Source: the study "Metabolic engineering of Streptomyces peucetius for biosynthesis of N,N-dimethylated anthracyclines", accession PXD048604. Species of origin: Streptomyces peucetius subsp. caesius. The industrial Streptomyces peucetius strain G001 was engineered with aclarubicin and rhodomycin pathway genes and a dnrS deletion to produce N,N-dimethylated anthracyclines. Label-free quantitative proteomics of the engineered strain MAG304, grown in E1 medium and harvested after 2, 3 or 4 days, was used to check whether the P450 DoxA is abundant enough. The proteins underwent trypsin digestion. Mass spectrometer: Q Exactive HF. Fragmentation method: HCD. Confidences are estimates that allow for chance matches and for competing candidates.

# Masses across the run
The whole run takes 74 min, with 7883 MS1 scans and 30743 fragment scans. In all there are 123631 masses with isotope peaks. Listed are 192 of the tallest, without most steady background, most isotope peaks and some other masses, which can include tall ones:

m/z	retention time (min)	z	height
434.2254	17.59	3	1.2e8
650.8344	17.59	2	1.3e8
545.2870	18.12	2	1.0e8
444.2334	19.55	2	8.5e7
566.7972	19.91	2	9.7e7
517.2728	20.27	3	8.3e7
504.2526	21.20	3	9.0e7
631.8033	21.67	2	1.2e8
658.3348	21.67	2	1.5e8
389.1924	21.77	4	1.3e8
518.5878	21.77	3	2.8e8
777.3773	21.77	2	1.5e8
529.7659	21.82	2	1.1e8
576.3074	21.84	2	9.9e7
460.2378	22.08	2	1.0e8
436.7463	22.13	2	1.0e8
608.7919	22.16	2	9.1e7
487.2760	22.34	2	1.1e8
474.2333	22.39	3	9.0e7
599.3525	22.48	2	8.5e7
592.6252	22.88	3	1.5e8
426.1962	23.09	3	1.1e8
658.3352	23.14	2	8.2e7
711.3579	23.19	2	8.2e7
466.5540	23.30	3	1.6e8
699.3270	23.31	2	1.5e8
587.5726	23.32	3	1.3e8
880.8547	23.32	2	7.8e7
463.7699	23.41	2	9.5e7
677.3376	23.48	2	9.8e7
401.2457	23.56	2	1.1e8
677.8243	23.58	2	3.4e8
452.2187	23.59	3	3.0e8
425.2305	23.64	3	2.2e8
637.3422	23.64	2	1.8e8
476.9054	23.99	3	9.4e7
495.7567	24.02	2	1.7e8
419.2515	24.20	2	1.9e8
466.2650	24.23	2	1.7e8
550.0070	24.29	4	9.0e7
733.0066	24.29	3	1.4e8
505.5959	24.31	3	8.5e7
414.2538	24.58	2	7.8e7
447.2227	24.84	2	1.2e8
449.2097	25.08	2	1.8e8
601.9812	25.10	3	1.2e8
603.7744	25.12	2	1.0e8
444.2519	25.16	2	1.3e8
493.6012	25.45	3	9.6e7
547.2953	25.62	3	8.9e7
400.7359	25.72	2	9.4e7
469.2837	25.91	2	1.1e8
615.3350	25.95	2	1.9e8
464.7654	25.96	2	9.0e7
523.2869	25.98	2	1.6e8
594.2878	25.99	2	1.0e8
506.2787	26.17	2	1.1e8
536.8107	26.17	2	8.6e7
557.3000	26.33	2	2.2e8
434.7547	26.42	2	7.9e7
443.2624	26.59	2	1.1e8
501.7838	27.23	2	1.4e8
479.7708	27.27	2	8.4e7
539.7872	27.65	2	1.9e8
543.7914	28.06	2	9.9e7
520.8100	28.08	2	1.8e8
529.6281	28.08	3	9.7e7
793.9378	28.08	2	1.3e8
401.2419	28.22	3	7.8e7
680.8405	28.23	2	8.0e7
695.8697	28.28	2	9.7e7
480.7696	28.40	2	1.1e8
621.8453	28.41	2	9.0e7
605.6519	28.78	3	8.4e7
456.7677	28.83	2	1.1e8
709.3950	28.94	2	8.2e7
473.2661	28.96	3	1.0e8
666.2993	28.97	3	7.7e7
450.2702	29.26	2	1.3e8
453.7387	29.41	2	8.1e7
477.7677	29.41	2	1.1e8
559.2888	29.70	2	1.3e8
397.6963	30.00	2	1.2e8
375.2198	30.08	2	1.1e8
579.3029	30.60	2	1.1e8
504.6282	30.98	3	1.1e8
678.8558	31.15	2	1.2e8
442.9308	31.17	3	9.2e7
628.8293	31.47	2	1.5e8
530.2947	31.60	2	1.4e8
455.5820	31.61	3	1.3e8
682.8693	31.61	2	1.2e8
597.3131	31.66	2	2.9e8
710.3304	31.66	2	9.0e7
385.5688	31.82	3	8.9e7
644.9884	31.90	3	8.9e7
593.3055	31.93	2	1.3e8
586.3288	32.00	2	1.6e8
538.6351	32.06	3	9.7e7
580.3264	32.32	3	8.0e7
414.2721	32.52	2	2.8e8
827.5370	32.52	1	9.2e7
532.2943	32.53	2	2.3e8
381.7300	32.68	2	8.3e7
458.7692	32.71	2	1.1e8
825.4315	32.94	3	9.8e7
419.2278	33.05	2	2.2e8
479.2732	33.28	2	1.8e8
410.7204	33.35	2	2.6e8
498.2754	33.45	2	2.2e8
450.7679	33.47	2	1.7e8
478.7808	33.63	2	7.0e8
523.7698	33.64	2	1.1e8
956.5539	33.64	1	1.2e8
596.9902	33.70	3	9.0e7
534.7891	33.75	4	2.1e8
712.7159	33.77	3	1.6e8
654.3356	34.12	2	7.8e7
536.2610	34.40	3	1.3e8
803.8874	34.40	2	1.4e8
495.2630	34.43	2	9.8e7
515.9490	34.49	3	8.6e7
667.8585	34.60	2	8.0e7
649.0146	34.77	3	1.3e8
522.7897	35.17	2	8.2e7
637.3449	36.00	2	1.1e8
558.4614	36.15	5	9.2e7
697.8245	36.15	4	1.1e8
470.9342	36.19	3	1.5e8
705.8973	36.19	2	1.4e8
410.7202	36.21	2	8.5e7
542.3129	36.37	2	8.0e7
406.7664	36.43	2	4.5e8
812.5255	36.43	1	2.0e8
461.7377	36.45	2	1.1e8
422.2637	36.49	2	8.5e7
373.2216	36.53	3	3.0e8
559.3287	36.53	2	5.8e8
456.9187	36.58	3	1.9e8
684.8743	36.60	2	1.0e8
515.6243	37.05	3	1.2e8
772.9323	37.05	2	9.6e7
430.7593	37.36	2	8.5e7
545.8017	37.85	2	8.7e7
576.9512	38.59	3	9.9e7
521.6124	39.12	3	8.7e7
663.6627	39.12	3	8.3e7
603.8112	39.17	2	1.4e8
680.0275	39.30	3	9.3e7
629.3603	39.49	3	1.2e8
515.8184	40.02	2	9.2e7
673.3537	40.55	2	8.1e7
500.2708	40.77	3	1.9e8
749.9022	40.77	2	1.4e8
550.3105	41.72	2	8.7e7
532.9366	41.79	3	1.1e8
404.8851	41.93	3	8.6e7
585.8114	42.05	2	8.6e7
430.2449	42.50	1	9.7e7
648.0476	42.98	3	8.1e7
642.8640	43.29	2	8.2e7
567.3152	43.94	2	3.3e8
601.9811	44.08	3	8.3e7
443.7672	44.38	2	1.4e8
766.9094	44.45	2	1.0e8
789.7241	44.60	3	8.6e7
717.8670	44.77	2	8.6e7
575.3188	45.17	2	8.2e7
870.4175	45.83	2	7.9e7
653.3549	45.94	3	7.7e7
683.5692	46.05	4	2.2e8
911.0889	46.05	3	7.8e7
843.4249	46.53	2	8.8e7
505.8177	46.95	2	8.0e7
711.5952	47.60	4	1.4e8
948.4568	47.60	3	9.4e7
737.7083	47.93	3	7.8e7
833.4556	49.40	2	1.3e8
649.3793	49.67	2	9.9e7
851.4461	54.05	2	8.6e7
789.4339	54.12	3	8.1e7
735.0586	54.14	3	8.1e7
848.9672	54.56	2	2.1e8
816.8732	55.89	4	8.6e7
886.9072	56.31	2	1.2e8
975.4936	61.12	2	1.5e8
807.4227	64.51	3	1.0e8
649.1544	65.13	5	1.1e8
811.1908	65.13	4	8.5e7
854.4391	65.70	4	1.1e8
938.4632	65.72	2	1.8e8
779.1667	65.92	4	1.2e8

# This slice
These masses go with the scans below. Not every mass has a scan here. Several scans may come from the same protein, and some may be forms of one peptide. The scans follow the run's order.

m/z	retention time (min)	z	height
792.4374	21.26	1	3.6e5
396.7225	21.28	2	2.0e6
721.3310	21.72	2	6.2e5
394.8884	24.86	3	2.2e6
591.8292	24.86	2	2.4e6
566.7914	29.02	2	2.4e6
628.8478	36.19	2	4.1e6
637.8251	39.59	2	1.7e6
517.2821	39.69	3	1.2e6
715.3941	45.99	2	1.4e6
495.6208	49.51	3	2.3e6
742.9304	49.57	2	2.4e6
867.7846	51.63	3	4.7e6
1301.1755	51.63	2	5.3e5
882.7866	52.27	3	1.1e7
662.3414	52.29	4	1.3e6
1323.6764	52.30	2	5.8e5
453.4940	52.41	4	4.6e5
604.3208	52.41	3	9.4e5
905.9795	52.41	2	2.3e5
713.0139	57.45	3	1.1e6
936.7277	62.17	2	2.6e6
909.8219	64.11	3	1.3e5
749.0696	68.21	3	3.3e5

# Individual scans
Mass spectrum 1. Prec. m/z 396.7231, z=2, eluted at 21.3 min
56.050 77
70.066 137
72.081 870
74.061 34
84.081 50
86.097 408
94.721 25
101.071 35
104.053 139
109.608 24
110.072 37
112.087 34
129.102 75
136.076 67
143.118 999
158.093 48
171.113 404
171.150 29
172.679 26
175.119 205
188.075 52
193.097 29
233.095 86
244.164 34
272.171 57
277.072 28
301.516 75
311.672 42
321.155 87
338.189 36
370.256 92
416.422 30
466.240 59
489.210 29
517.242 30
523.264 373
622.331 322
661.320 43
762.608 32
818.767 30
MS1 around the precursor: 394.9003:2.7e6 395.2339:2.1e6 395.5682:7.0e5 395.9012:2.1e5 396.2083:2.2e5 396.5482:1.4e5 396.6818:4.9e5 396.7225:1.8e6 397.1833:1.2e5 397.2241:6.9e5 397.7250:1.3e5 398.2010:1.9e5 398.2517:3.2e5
Rank 1: AVVGQYR
Confidence: very high, 99%
What each peak is:
- 72.08: imm. V
- 101.07: imm. Q
- 112.09: imm. R-NH3
- 136.08: imm. Y
- 143.12: a(2)+
- 158.09: y(1)-NH3+
- 171.11: b(2)+
- 175.12: y(1)+
- 311.67: y(5)++
- 321.16: y(2)-NH3+
- 466.24: y(3)+
- 523.26: y(4)+
- 622.33: y(5)+

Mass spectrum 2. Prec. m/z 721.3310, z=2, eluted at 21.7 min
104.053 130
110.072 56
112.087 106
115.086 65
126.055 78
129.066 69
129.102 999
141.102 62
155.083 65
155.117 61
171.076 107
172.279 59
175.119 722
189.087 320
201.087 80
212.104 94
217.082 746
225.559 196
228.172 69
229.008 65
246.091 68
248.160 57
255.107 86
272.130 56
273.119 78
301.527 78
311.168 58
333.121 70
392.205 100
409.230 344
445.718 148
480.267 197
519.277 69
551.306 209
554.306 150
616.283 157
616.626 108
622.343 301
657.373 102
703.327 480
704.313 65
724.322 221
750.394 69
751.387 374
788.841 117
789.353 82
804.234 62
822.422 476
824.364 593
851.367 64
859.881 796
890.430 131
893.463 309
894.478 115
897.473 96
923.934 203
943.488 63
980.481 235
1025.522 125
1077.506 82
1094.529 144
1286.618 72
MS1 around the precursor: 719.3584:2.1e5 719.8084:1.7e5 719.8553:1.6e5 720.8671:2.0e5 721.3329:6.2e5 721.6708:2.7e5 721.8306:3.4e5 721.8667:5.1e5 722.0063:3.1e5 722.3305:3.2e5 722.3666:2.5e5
Rank 1: SEMNSAAEAAAPHR
Confidence: very high, 99%
What each peak is:
- 104.05: imm. M
- 110.07: imm. H
- 112.09: imm. R-NH3
- 175.12: y(1)+
- 189.09: a(2)+
- 201.09: internal AE
- 217.08: b(2)+
- 246.09: internal MN
- 255.11: internal NSA-H2O
- 273.12: internal NSA
- 333.12: internal MNS
- 392.21: y(3)-NH3+
- 409.23: y(3)+
- 480.27: y(4)+
- 551.31: y(5)+
- 622.34: y(6)+
- 751.39: y(7)+
- 822.42: y(8)+
- 893.46: y(9)+
- 980.48: y(10)+
- 1077.51: y(11)-NH3+
- 1094.53: y(11)+

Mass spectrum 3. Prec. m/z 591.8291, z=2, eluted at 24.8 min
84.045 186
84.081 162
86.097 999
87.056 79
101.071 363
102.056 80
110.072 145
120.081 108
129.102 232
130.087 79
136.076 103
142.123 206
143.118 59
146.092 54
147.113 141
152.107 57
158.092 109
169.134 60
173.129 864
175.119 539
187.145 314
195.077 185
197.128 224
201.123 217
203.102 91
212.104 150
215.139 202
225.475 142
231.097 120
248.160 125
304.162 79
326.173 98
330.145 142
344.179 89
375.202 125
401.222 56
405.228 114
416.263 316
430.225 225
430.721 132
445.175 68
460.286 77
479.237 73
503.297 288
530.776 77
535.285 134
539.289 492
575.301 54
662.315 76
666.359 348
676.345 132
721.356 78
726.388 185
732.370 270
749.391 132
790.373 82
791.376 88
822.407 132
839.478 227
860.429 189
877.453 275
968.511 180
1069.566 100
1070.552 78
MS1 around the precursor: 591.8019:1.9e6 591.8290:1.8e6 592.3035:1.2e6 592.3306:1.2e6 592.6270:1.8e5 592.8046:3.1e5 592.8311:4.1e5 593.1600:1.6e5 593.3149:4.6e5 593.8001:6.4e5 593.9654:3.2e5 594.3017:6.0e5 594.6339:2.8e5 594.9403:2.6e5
Rank 1: ITELNNHLTK
Confidence: very high, 99%
What each peak is:
- 84.05: imm. E-H2O
- 84.08: imm. K-NH3
- 86.10: imm. L/I
- 87.06: imm. N
- 102.06: imm. E
- 110.07: imm. H
- 129.10: y(1)-H2O+
- 130.09: y(1)-NH3+
- 147.11: y(1)+
- 187.15: a(2)+
- 197.13: b(2)-H2O+
- 215.14: b(2)+
- 248.16: y(2)+
- 326.17: b(3)-H2O+
- 344.18: b(3)+
- 479.24: internal LNNH
- 535.29: y(9)++
- 726.39: y(6)+
- 822.41: b(7)+
- 839.48: y(7)+
- 968.51: y(8)+
- 1069.57: y(9)+

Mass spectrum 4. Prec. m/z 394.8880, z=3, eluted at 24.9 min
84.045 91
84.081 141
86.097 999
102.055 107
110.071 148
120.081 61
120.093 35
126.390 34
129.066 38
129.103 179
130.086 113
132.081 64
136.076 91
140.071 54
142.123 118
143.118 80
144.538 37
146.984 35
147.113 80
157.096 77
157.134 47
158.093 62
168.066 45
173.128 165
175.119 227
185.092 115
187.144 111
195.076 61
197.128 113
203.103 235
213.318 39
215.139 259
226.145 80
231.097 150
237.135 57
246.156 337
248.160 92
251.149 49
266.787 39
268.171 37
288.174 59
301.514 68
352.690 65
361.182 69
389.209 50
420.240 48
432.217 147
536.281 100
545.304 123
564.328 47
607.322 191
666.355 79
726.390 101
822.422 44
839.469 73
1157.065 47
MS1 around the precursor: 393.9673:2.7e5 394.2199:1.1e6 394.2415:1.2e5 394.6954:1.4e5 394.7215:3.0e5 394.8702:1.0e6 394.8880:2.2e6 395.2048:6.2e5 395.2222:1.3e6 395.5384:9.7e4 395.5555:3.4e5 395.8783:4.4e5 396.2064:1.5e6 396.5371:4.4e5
Same neutral mass as scan 3, at another charge and at about the same time. The peaks in common include that scan's b(2)+, y(1)+, y(2)+, y(6)+ and y(7)+.
Rank 1: ITELNNHLTK
Confidence: very high, 99%
What each peak is:
- 84.05: imm. E-H2O
- 84.08: imm. K-NH3
- 86.10: imm. L/I
- 102.06: imm. E
- 110.07: imm. H
- 129.10: y(1)-H2O+
- 130.09: y(1)-NH3+
- 147.11: y(1)+
- 187.14: a(2)+
- 197.13: b(2)-H2O+
- 215.14: b(2)+
- 248.16: y(2)+
- 389.21: parent-NH3+++
- 420.24: y(7)++
- 726.39: y(6)+
- 839.47: y(7)+

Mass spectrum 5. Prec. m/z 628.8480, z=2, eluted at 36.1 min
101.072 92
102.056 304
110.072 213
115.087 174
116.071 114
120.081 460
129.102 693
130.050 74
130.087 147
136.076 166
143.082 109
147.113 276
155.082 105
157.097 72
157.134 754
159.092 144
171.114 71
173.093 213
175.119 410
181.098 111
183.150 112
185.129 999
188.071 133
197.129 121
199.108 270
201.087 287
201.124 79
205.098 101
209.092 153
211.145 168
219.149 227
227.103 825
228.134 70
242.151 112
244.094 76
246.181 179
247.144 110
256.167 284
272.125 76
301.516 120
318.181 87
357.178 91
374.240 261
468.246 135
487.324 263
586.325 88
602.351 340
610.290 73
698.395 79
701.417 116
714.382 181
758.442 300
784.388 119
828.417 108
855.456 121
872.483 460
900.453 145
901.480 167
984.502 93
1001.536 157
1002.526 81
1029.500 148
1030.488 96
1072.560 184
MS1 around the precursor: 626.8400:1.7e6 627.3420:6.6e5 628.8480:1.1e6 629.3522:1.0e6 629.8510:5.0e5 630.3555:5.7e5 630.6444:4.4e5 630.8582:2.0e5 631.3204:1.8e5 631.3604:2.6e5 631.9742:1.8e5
Rank 1: LAAENGVDLGAVK
Confidence: very high, 99%
What each peak is:
- 102.06: imm. E
- 129.10: y(1)-H2O+
- 130.09: y(1)-NH3+
- 147.11: y(1)+
- 157.13: a(2)+
- 185.13: b(2)+
- 228.13: internal GAV
- 242.15: internal LGA
- 246.18: y(2)+
- 256.17: b(3)+
- 272.13: internal AAE
- 357.18: internal DLGA
- 374.24: y(4)+
- 487.32: y(5)+
- 602.35: y(6)+
- 701.42: y(7)+
- 758.44: y(8)+
- 855.46: y(9)-NH3+
- 872.48: y(9)+
- 984.50: y(10)-NH3+
- 1001.54: y(10)+
- 1072.56: y(11)+

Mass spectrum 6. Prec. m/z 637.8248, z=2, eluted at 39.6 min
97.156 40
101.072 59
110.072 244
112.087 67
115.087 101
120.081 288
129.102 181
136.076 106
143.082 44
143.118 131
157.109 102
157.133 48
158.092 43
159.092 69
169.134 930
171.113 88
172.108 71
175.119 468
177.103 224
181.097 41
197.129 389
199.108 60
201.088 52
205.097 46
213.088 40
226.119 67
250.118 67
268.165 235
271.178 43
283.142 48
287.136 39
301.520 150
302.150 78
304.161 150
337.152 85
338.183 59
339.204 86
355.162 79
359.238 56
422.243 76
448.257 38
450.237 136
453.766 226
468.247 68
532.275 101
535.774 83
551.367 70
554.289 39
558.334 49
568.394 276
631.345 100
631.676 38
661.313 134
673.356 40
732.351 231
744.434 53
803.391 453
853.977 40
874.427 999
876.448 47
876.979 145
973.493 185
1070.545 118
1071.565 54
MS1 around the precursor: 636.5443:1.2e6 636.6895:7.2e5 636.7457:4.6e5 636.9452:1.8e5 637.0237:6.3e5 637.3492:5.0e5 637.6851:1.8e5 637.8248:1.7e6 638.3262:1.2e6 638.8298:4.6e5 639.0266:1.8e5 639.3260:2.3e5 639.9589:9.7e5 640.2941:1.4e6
Rank 1: GFPVAAAEVEER
Confidence: very high, 99%
What each peak is:
- 112.09: imm. R-NH3
- 115.09: internal AA-CO
- 120.08: imm. F
- 143.08: internal AA
- 143.12: internal VA-CO
- 157.11: y(1)-H2O+
- 158.09: y(1)-NH3+
- 169.13: internal PV-CO
- 171.11: internal VA
- 175.12: y(1)+
- 177.10: a(2)+
- 197.13: internal PV
- 201.09: internal AE
- 205.10: b(2)+
- 268.17: internal PVA
- 287.14: y(2)-NH3+
- 302.15: b(3)+
- 304.16: y(2)+
- 339.20: internal PVAA
- 532.28: y(4)+
- 535.77: y(10)++
- 661.31: y(5)+
- 732.35: y(6)+
- 803.39: y(7)+
- 874.43: y(8)+
- 973.49: y(9)+
- 1070.55: y(10)+

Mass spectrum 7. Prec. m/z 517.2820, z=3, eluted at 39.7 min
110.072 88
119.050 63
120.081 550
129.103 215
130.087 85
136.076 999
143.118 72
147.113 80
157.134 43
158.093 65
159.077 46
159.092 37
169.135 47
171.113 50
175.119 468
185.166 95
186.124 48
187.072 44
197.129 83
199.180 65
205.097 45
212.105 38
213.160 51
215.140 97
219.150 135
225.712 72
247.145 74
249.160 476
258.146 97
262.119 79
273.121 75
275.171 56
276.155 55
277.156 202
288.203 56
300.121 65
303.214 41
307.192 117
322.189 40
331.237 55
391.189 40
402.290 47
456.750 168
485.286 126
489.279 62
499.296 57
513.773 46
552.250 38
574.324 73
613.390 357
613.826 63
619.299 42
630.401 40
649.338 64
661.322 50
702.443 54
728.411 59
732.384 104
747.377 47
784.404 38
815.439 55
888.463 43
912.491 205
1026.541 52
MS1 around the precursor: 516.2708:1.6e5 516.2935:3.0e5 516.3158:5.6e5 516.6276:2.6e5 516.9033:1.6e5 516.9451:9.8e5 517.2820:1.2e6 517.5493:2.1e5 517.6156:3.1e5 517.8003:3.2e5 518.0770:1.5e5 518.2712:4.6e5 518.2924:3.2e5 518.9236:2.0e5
Rank 1: YLVFNPSDPNVRK isolated at M+1
Confidence: very high, 99%
What each peak is:
- 120.08: imm. F
- 129.10: y(1)-H2O+
- 130.09: y(1)-NH3+
- 136.08: imm. Y
- 147.11: y(1)+
- 185.17: internal LV-CO
- 212.11: internal NP
- 213.16: internal LV
- 219.15: internal VF-CO
- 247.15: internal VF
- 249.16: a(2)+
- 262.12: internal FN
- 277.16: b(2)+
- 300.12: internal PSD
- 303.21: y(2)+
- 307.19: y(5)++
- 402.29: y(3)+
- 456.75: y(8)++
- 499.30: y(4)-NH3+
- 513.77: y(9)++
- 613.39: y(5)+
- 728.41: y(6)+
- 815.44: y(7)+
- 912.49: y(8)+
- 1026.54: y(9)+

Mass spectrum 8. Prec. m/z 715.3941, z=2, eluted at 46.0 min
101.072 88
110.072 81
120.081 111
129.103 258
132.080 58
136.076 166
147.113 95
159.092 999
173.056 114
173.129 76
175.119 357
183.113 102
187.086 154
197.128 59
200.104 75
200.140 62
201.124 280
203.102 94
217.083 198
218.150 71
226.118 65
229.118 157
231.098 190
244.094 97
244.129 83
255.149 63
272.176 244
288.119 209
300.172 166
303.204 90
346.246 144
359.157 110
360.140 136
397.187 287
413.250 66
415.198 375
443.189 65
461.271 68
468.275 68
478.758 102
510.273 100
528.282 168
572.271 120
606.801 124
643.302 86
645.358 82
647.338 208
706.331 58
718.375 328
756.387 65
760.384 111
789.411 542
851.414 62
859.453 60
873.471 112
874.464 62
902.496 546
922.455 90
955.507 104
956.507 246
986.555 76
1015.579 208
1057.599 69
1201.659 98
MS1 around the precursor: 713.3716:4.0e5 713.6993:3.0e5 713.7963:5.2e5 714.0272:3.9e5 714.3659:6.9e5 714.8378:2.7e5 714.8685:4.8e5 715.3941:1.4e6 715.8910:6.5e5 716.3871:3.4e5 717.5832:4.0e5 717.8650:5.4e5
Rank 1: EVWLLAAGEDKAK
Confidence: high, 90%
What each peak is:
- 129.10: y(1)-H2O+
- 147.11: y(1)+
- 159.09: imm. W
- 200.10: internal AAG
- 200.14: y(2)-H2O+
- 201.12: a(2)+
- 218.15: y(2)+
- 229.12: b(2)+
- 244.13: internal DK
- 272.18: internal WL-CO
- 300.17: internal WL
- 346.25: y(3)+
- 397.19: b(3)-H2O+
- 415.20: b(3)+
- 461.27: y(4)+
- 510.27: b(4)-H2O+
- 528.28: b(4)+
- 647.34: y(6)+
- 718.38: y(7)+
- 789.41: y(8)+
- 902.50: y(9)+
- 1015.58: y(10)+
- 1201.66: y(11)+
Further peaks fit a co-eluting peptide: DGAQALIDAGVDGVK/2 at m/z 714.87, with b(2)+ 173.06, b(3)+ 244.09, y(3)+ 303.20, b(5)+ 443.19, y(7)+ 645.36, y(8)+ 760.38, y(9)+ 873.47, y(10)+ 986.56

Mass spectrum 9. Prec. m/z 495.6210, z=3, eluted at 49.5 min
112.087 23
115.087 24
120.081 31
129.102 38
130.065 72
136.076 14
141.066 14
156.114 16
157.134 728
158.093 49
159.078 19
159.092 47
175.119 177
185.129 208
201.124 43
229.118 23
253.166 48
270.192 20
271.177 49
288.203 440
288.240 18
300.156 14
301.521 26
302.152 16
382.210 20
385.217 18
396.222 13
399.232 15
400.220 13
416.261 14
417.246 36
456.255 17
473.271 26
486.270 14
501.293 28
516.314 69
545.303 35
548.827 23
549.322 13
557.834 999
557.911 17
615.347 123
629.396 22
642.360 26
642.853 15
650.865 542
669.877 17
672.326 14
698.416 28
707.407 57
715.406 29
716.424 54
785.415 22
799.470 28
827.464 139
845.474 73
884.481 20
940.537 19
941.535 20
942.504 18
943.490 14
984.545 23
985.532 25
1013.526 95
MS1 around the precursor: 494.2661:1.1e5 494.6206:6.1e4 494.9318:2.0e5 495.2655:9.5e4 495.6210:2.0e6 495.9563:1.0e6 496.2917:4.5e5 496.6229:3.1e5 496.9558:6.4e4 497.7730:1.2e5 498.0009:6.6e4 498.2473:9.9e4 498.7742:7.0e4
Rank 1: ALADIRESIVELR
Confidence: very high, 99%
What each peak is:
- 112.09: imm. R-NH3
- 157.13: a(2)+
- 158.09: y(1)-NH3+
- 175.12: y(1)+
- 185.13: b(2)+
- 201.12: internal SI
- 229.12: internal DI
- 270.19: y(2)-H2O+
- 271.18: y(2)-NH3+
- 288.20: y(2)+
- 300.16: internal LAD
- 385.22: b(7)++
- 399.23: y(3)-H2O+
- 400.22: y(3)-NH3+
- 417.25: y(3)+
- 456.26: internal ADIR
- 486.27: internal IRES
- 501.29: y(8)++
- 516.31: y(4)+
- 548.83: y(9)-H2O++
- 549.32: y(9)-NH3++
- 557.83: y(9)++
- 615.35: y(10)++
- 629.40: y(5)+
- 650.87: y(11)++
- 698.42: y(6)-H2O+
- 707.41: y(12)++
- 827.46: y(7)-H2O+
- 845.47: y(7)+
- 984.55: y(8)-NH3+

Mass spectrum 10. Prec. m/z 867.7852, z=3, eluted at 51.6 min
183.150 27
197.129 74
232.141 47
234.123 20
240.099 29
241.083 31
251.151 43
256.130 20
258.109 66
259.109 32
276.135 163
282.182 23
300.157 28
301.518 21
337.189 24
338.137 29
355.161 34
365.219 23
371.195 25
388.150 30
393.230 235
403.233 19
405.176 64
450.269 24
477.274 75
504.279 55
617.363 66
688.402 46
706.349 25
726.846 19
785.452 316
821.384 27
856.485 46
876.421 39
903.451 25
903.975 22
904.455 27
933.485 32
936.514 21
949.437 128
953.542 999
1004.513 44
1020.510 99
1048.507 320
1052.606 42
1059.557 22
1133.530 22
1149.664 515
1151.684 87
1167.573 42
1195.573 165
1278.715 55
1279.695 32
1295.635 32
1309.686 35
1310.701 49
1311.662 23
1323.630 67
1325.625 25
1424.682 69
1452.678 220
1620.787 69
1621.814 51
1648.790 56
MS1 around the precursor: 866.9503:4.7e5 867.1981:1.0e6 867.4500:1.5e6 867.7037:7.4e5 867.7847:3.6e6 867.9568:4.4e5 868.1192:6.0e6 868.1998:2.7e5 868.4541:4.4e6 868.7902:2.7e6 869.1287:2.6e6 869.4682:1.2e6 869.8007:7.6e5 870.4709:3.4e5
Rank 1: TAFTERDGAVFQEPVPAPALTVER
Confidence: very high, 99%
What each peak is:
- 197.13: internal PV
- 240.10: internal QE-H2O
- 258.11: internal QE
- 276.14: internal FQ
- 282.18: internal PAL
- 337.19: internal PAPA
- 355.16: internal QEP
- 365.22: internal PVPA
- 393.23: y(7)++
- 403.23: y(3)+
- 405.18: internal FQE
- 450.27: internal PAPAL
- 477.27: y(9)++
- 504.28: y(4)+
- 617.36: y(5)+
- 688.40: y(6)+
- 706.35: b(6)+
- 726.85: b(13)++
- 785.45: y(7)+
- 821.38: b(7)+
- 856.49: y(8)+
- 936.51: y(9)-NH3+
- 949.44: b(9)+
- 953.54: y(9)+
- 1020.51: a(10)+
- 1048.51: b(10)+
- 1052.61: y(10)+
- 1149.66: y(11)+
- 1167.57: a(11)+
- 1195.57: b(11)+
- 1278.72: y(12)+
- 1295.64: a(12)+
- 1323.63: b(12)+
- 1424.68: a(13)+
- 1452.68: b(13)+
- 1648.79: b(15)+

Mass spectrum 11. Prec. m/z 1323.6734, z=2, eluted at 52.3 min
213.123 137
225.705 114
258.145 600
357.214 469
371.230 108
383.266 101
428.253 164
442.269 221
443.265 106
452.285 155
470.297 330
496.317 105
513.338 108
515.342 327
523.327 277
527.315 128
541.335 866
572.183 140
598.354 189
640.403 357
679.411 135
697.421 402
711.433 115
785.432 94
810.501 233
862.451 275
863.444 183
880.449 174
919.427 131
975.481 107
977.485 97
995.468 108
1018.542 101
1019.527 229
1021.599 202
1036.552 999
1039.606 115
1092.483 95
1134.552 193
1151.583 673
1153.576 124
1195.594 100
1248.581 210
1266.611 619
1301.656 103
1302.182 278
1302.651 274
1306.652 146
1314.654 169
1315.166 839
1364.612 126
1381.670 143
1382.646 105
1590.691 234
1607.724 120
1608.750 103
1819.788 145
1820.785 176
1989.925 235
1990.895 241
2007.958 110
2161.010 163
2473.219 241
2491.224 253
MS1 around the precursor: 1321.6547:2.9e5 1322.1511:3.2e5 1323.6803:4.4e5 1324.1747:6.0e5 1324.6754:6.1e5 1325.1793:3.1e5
Rank 1: SAVVLAVGLGTAPEDDDAYGTEALRR
Confidence: high, 90%
What each peak is:
- 258.15: b(3)+
- 357.21: b(4)+
- 383.27: internal AVVL
- 452.29: b(5)-H2O+
- 470.30: b(5)+
- 513.34: a(6)+
- 515.34: y(4)+
- 523.33: b(6)-H2O+
- 541.34: b(6)+
- 572.18: internal PEDDD
- 640.40: b(7)+
- 679.41: b(8)-H2O+
- 697.42: b(8)+
- 785.43: y(7)-NH3+
- 810.50: b(9)+
- 995.47: y(19)-NH3++
- 1018.54: y(9)-H2O+
- 1019.53: y(9)-NH3+
- 1021.60: b(12)-H2O+
- 1036.55: y(9)+
- 1039.61: b(12)+
- 1134.55: y(10)-NH3+
- 1151.58: y(10)+
- 1248.58: y(11)-H2O+
- 1266.61: y(11)+
- 1314.65: parent-H2O++
- 1315.17: parent-NH3++
- 1364.61: y(12)-NH3+
- 1590.69: y(14)-NH3+
- 1607.72: y(14)+
- 1819.79: y(17)-NH3+
- 1820.79: y(17)-NH3+ 13C
- 1989.93: y(19)-NH3+

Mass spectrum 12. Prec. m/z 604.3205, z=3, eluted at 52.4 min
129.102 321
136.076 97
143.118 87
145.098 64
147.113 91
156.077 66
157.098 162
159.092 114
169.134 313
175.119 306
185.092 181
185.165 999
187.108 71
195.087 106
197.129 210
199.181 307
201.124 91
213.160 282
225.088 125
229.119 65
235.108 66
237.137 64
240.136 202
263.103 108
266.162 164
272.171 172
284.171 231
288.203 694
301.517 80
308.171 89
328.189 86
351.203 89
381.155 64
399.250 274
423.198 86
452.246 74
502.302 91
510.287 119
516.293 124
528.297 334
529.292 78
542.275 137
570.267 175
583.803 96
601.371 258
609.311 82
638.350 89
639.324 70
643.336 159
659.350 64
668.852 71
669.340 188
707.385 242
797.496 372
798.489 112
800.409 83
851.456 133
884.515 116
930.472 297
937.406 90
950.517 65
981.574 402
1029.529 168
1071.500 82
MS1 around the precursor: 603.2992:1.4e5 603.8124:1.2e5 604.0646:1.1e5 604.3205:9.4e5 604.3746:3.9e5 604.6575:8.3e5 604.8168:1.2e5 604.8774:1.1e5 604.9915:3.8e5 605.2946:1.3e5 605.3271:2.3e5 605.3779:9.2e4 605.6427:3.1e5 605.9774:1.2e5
Rank 1: VLFDLGHVSSVEPFHK
Confidence: very high, 99%
What each peak is:
- 129.10: y(1)-H2O+
- 147.11: y(1)+
- 185.17: a(2)+
- 213.16: b(2)+
- 266.16: y(2)-H2O+
- 284.17: y(2)+
- 308.17: internal LGH
- 423.20: internal DLGH
- 528.30: y(4)+
- 583.80: y(10)++
- 639.32: y(5)-H2O+
- 668.85: y(12)++
- 930.47: y(8)+
- 950.52: b(9)-H2O+
- 1029.53: y(9)+
Further peaks fit a co-eluting peptide: LIPSPVVVDIR/2 at m/z 604.38, with y(1)+ 175.12, y(2)+ 288.20, y(4)+ 502.30, y(5)+ 601.37, y(8)+ 884.52, y(9)+ 981.57

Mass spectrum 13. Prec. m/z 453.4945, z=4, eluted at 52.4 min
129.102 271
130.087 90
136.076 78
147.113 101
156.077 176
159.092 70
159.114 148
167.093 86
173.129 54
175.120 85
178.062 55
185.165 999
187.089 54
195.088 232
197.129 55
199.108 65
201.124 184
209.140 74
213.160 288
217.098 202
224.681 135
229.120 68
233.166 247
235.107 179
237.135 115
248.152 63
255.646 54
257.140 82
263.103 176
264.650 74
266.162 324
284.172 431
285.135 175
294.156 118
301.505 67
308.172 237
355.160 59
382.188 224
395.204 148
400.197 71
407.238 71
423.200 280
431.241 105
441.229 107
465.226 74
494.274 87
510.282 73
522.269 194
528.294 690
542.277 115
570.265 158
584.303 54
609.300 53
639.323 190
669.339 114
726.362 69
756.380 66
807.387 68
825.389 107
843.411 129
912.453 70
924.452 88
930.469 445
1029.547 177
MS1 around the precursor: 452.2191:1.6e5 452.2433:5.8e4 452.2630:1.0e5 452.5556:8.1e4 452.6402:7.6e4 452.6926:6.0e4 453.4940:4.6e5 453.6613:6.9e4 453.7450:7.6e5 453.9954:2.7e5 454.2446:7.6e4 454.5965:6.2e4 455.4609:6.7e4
The same neutral mass as scan 12, in a different charge state and at about the same time. Recurring here: that scan's b(2)+, y(1)+, y(2)+, y(4)+, y(8)+ and y(9)+.
Rank 1: VLFDLGHVSSVEPFHK
Confidence: very high, 99%
What each peak is:
- 129.10: y(1)-H2O+
- 130.09: y(1)-NH3+
- 147.11: y(1)+
- 185.17: a(2)+
- 213.16: b(2)+
- 264.65: y(4)++
- 266.16: y(2)-H2O+
- 284.17: y(2)+
- 294.16: internal GHV
- 308.17: internal LGH
- 382.19: internal PFH
- 407.24: internal LGHV
- 423.20: internal DLGH
- 431.24: y(3)+
- 510.28: y(4)-H2O+
- 528.29: y(4)+
- 639.32: y(5)-H2O+
- 726.36: y(13)++
- 912.45: y(8)-H2O+
- 930.47: y(8)+
- 1029.55: y(9)+

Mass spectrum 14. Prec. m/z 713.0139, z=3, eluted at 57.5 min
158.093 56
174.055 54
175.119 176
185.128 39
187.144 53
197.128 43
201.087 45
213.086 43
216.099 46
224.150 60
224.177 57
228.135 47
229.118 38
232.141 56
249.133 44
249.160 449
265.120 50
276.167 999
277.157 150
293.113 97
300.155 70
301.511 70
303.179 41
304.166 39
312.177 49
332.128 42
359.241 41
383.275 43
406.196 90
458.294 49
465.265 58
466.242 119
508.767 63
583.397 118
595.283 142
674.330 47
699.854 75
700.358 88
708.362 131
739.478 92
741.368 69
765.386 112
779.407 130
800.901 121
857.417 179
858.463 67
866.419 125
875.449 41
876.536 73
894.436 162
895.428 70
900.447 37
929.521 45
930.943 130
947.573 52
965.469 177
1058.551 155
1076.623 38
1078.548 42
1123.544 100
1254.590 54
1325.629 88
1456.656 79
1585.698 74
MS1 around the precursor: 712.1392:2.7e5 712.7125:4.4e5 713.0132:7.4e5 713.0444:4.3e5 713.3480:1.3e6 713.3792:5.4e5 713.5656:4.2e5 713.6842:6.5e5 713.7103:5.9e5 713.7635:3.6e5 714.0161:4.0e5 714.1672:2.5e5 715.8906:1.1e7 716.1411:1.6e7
Rank 1: LYEMAMGPLDVSRPWDTR
Confidence: very high, 99%
What each peak is:
- 158.09: y(1)-NH3+
- 175.12: y(1)+
- 229.12: internal LD
- 249.16: a(2)+
- 265.12: internal YE-CO
- 276.17: y(2)+
- 277.16: b(2)+
- 293.11: internal YE
- 332.13: internal EMA
- 406.20: b(3)+
- 508.77: y(8)++
- 674.33: y(5)+
- 699.85: y(12)++
- 700.36: y(12)++ 13C
- 765.39: y(13)++
- 800.90: y(14)++
- 857.42: y(15)-H2O++
- 866.42: y(15)++
- 900.45: y(7)-NH3+
- 930.94: y(16)++
Further peaks fit a co-eluting peptide: LRLPYSQAELADAIEYAGR/3 at m/z 712.71, with y(2)+ 232.14, y(3)+ 303.18, b(3)+ 383.28, y(4)+ 466.24, y(5)+ 595.28, y(7)+ 779.41, y(8)+ 894.44, b(8)+ 929.52, y(9)+ 965.47

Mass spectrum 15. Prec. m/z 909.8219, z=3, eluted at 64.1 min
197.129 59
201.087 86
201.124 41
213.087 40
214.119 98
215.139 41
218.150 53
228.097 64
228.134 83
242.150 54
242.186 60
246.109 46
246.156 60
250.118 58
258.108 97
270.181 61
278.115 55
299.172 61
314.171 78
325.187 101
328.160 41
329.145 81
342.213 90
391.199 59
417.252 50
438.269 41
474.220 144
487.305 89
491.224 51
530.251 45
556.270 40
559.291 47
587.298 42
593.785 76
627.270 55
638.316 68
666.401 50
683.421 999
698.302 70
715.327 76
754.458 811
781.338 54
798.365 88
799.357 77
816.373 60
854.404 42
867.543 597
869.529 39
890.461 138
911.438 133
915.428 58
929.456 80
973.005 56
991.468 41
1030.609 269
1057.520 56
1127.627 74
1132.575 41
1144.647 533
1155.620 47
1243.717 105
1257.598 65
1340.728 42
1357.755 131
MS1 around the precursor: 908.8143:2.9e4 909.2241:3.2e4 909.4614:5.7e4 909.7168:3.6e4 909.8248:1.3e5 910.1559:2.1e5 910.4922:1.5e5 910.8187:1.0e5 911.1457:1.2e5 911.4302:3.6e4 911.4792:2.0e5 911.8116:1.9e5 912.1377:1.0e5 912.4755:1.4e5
Rank 1: LAETDNATIQEALNVNYLAPVQIAR
Confidence: very high, 99%
What each peak is:
- 197.13: internal PV
- 201.09: internal AE
- 214.12: internal NV
- 215.14: internal TI
- 228.13: internal LN
- 242.15: internal IQ
- 246.16: y(2)+
- 250.12: internal NY-CO
- 258.11: internal QE
- 278.12: internal NY
- 299.17: internal ALN
- 314.17: b(3)+
- 325.19: internal PVQ
- 328.16: internal NVN
- 329.15: internal QEA
- 342.21: y(6)++
- 391.20: internal NYL
- 438.27: internal PVQI
- 487.31: y(4)+
- 491.22: internal NVNY
- 530.25: b(5)+
- 666.40: y(6)-NH3+
- 683.42: y(6)+
- 698.30: b(7)-NH3+
- 715.33: b(7)+
- 754.46: y(7)+
- 798.37: b(8)-H2O+
- 816.37: b(8)+
- 867.54: y(8)+
- 929.46: b(9)+
- 1030.61: y(9)+
- 1057.52: b(10)+
- 1127.63: y(10)-NH3+
- 1144.65: y(10)+
- 1243.72: y(11)+
- 1257.60: b(12)+
- 1340.73: y(12)-NH3+
- 1357.76: y(12)+

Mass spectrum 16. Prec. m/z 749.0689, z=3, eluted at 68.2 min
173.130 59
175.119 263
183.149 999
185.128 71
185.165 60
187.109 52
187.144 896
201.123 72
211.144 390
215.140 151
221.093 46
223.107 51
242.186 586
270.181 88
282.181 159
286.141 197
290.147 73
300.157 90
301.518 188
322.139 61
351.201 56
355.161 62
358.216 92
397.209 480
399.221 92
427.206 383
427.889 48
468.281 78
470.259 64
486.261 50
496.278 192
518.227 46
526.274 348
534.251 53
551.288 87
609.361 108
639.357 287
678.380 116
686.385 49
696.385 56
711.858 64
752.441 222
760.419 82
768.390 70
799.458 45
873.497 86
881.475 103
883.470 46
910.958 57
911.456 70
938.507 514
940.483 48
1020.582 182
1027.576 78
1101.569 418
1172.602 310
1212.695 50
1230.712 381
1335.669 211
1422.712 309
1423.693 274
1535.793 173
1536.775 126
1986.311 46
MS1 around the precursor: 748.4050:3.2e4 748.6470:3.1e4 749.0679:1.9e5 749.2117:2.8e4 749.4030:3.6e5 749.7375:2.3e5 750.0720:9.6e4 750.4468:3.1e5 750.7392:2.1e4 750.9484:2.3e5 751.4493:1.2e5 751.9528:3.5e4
Rank 1: TLPIADVLSYAYGELLVHDR
Confidence: very high, 99%
What each peak is:
- 173.13: internal LS-CO
- 175.12: y(1)+
- 183.15: internal LP-CO
- 185.13: internal IA
- 187.14: a(2)+
- 201.12: internal LS
- 211.14: internal LP
- 215.14: b(2)+
- 221.09: internal YG
- 282.18: internal PIA
- 286.14: internal ADV
- 290.15: y(2)+
- 300.16: internal IAD
- 322.14: internal SYA
- 397.21: internal PIAD
- 427.21: y(3)+
- 496.28: internal PIADV
- 526.27: y(4)+
- 551.29: y(9)++
- 609.36: internal PIADVL
- 639.36: y(5)+
- 711.86: y(12)++
- 752.44: y(6)+
- 768.39: y(13)++
- 910.96: y(16)++
- 911.46: y(16)++ 13C
- 938.51: y(8)+
- 1101.57: y(9)+
- 1172.60: y(10)+
- 1335.67: y(11)+
- 1422.71: y(12)+
- 1535.79: y(13)+

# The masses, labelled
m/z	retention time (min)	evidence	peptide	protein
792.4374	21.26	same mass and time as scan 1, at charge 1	AVVGQYR	leuS
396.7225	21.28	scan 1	AVVGQYR	leuS
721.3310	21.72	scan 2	SEMNSAAEAAAPHR	leuS
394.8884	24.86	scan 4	ITELNNHLTK	leuS
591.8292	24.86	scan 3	ITELNNHLTK	leuS
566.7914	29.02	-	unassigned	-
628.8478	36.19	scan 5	LAAENGVDLGAVK	-
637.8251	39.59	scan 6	GFPVAAAEVEER	leuS
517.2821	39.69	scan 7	YLVFNPSDPNVRK isolated at M+1	-
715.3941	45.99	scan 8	EVWLLAAGEDKAK	-
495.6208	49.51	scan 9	ALADIRESIVELR	-
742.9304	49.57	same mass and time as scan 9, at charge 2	ALADIRESIVELR	-
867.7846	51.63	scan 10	TAFTERDGAVFQEPVPAPALTVER	-
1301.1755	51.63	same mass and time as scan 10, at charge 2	TAFTERDGAVFQEPVPAPALTVER	-
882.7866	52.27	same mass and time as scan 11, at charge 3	SAVVLAVGLGTAPEDDDAYGTEALRR	-
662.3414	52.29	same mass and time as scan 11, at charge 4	SAVVLAVGLGTAPEDDDAYGTEALRR	-
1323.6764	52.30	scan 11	SAVVLAVGLGTAPEDDDAYGTEALRR	-
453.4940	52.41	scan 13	VLFDLGHVSSVEPFHK	leuS
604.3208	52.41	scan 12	VLFDLGHVSSVEPFHK	leuS
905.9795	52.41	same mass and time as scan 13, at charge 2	VLFDLGHVSSVEPFHK	leuS
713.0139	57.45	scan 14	LYEMAMGPLDVSRPWDTR	leuS
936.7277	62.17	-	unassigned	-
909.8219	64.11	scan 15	LAETDNATIQEALNVNYLAPVQIAR	-
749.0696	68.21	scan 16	TLPIADVLSYAYGELLVHDR	-

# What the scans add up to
- Scans 1, 2, 3, 4, 6, 12, 13 and 14: 6 peptides of Leucine--tRNA ligase (leuS, A0ABY6I516). These scans cover residues 2-15, 661-676, 693-704, 746-770 and 825-834 of its 950 residues.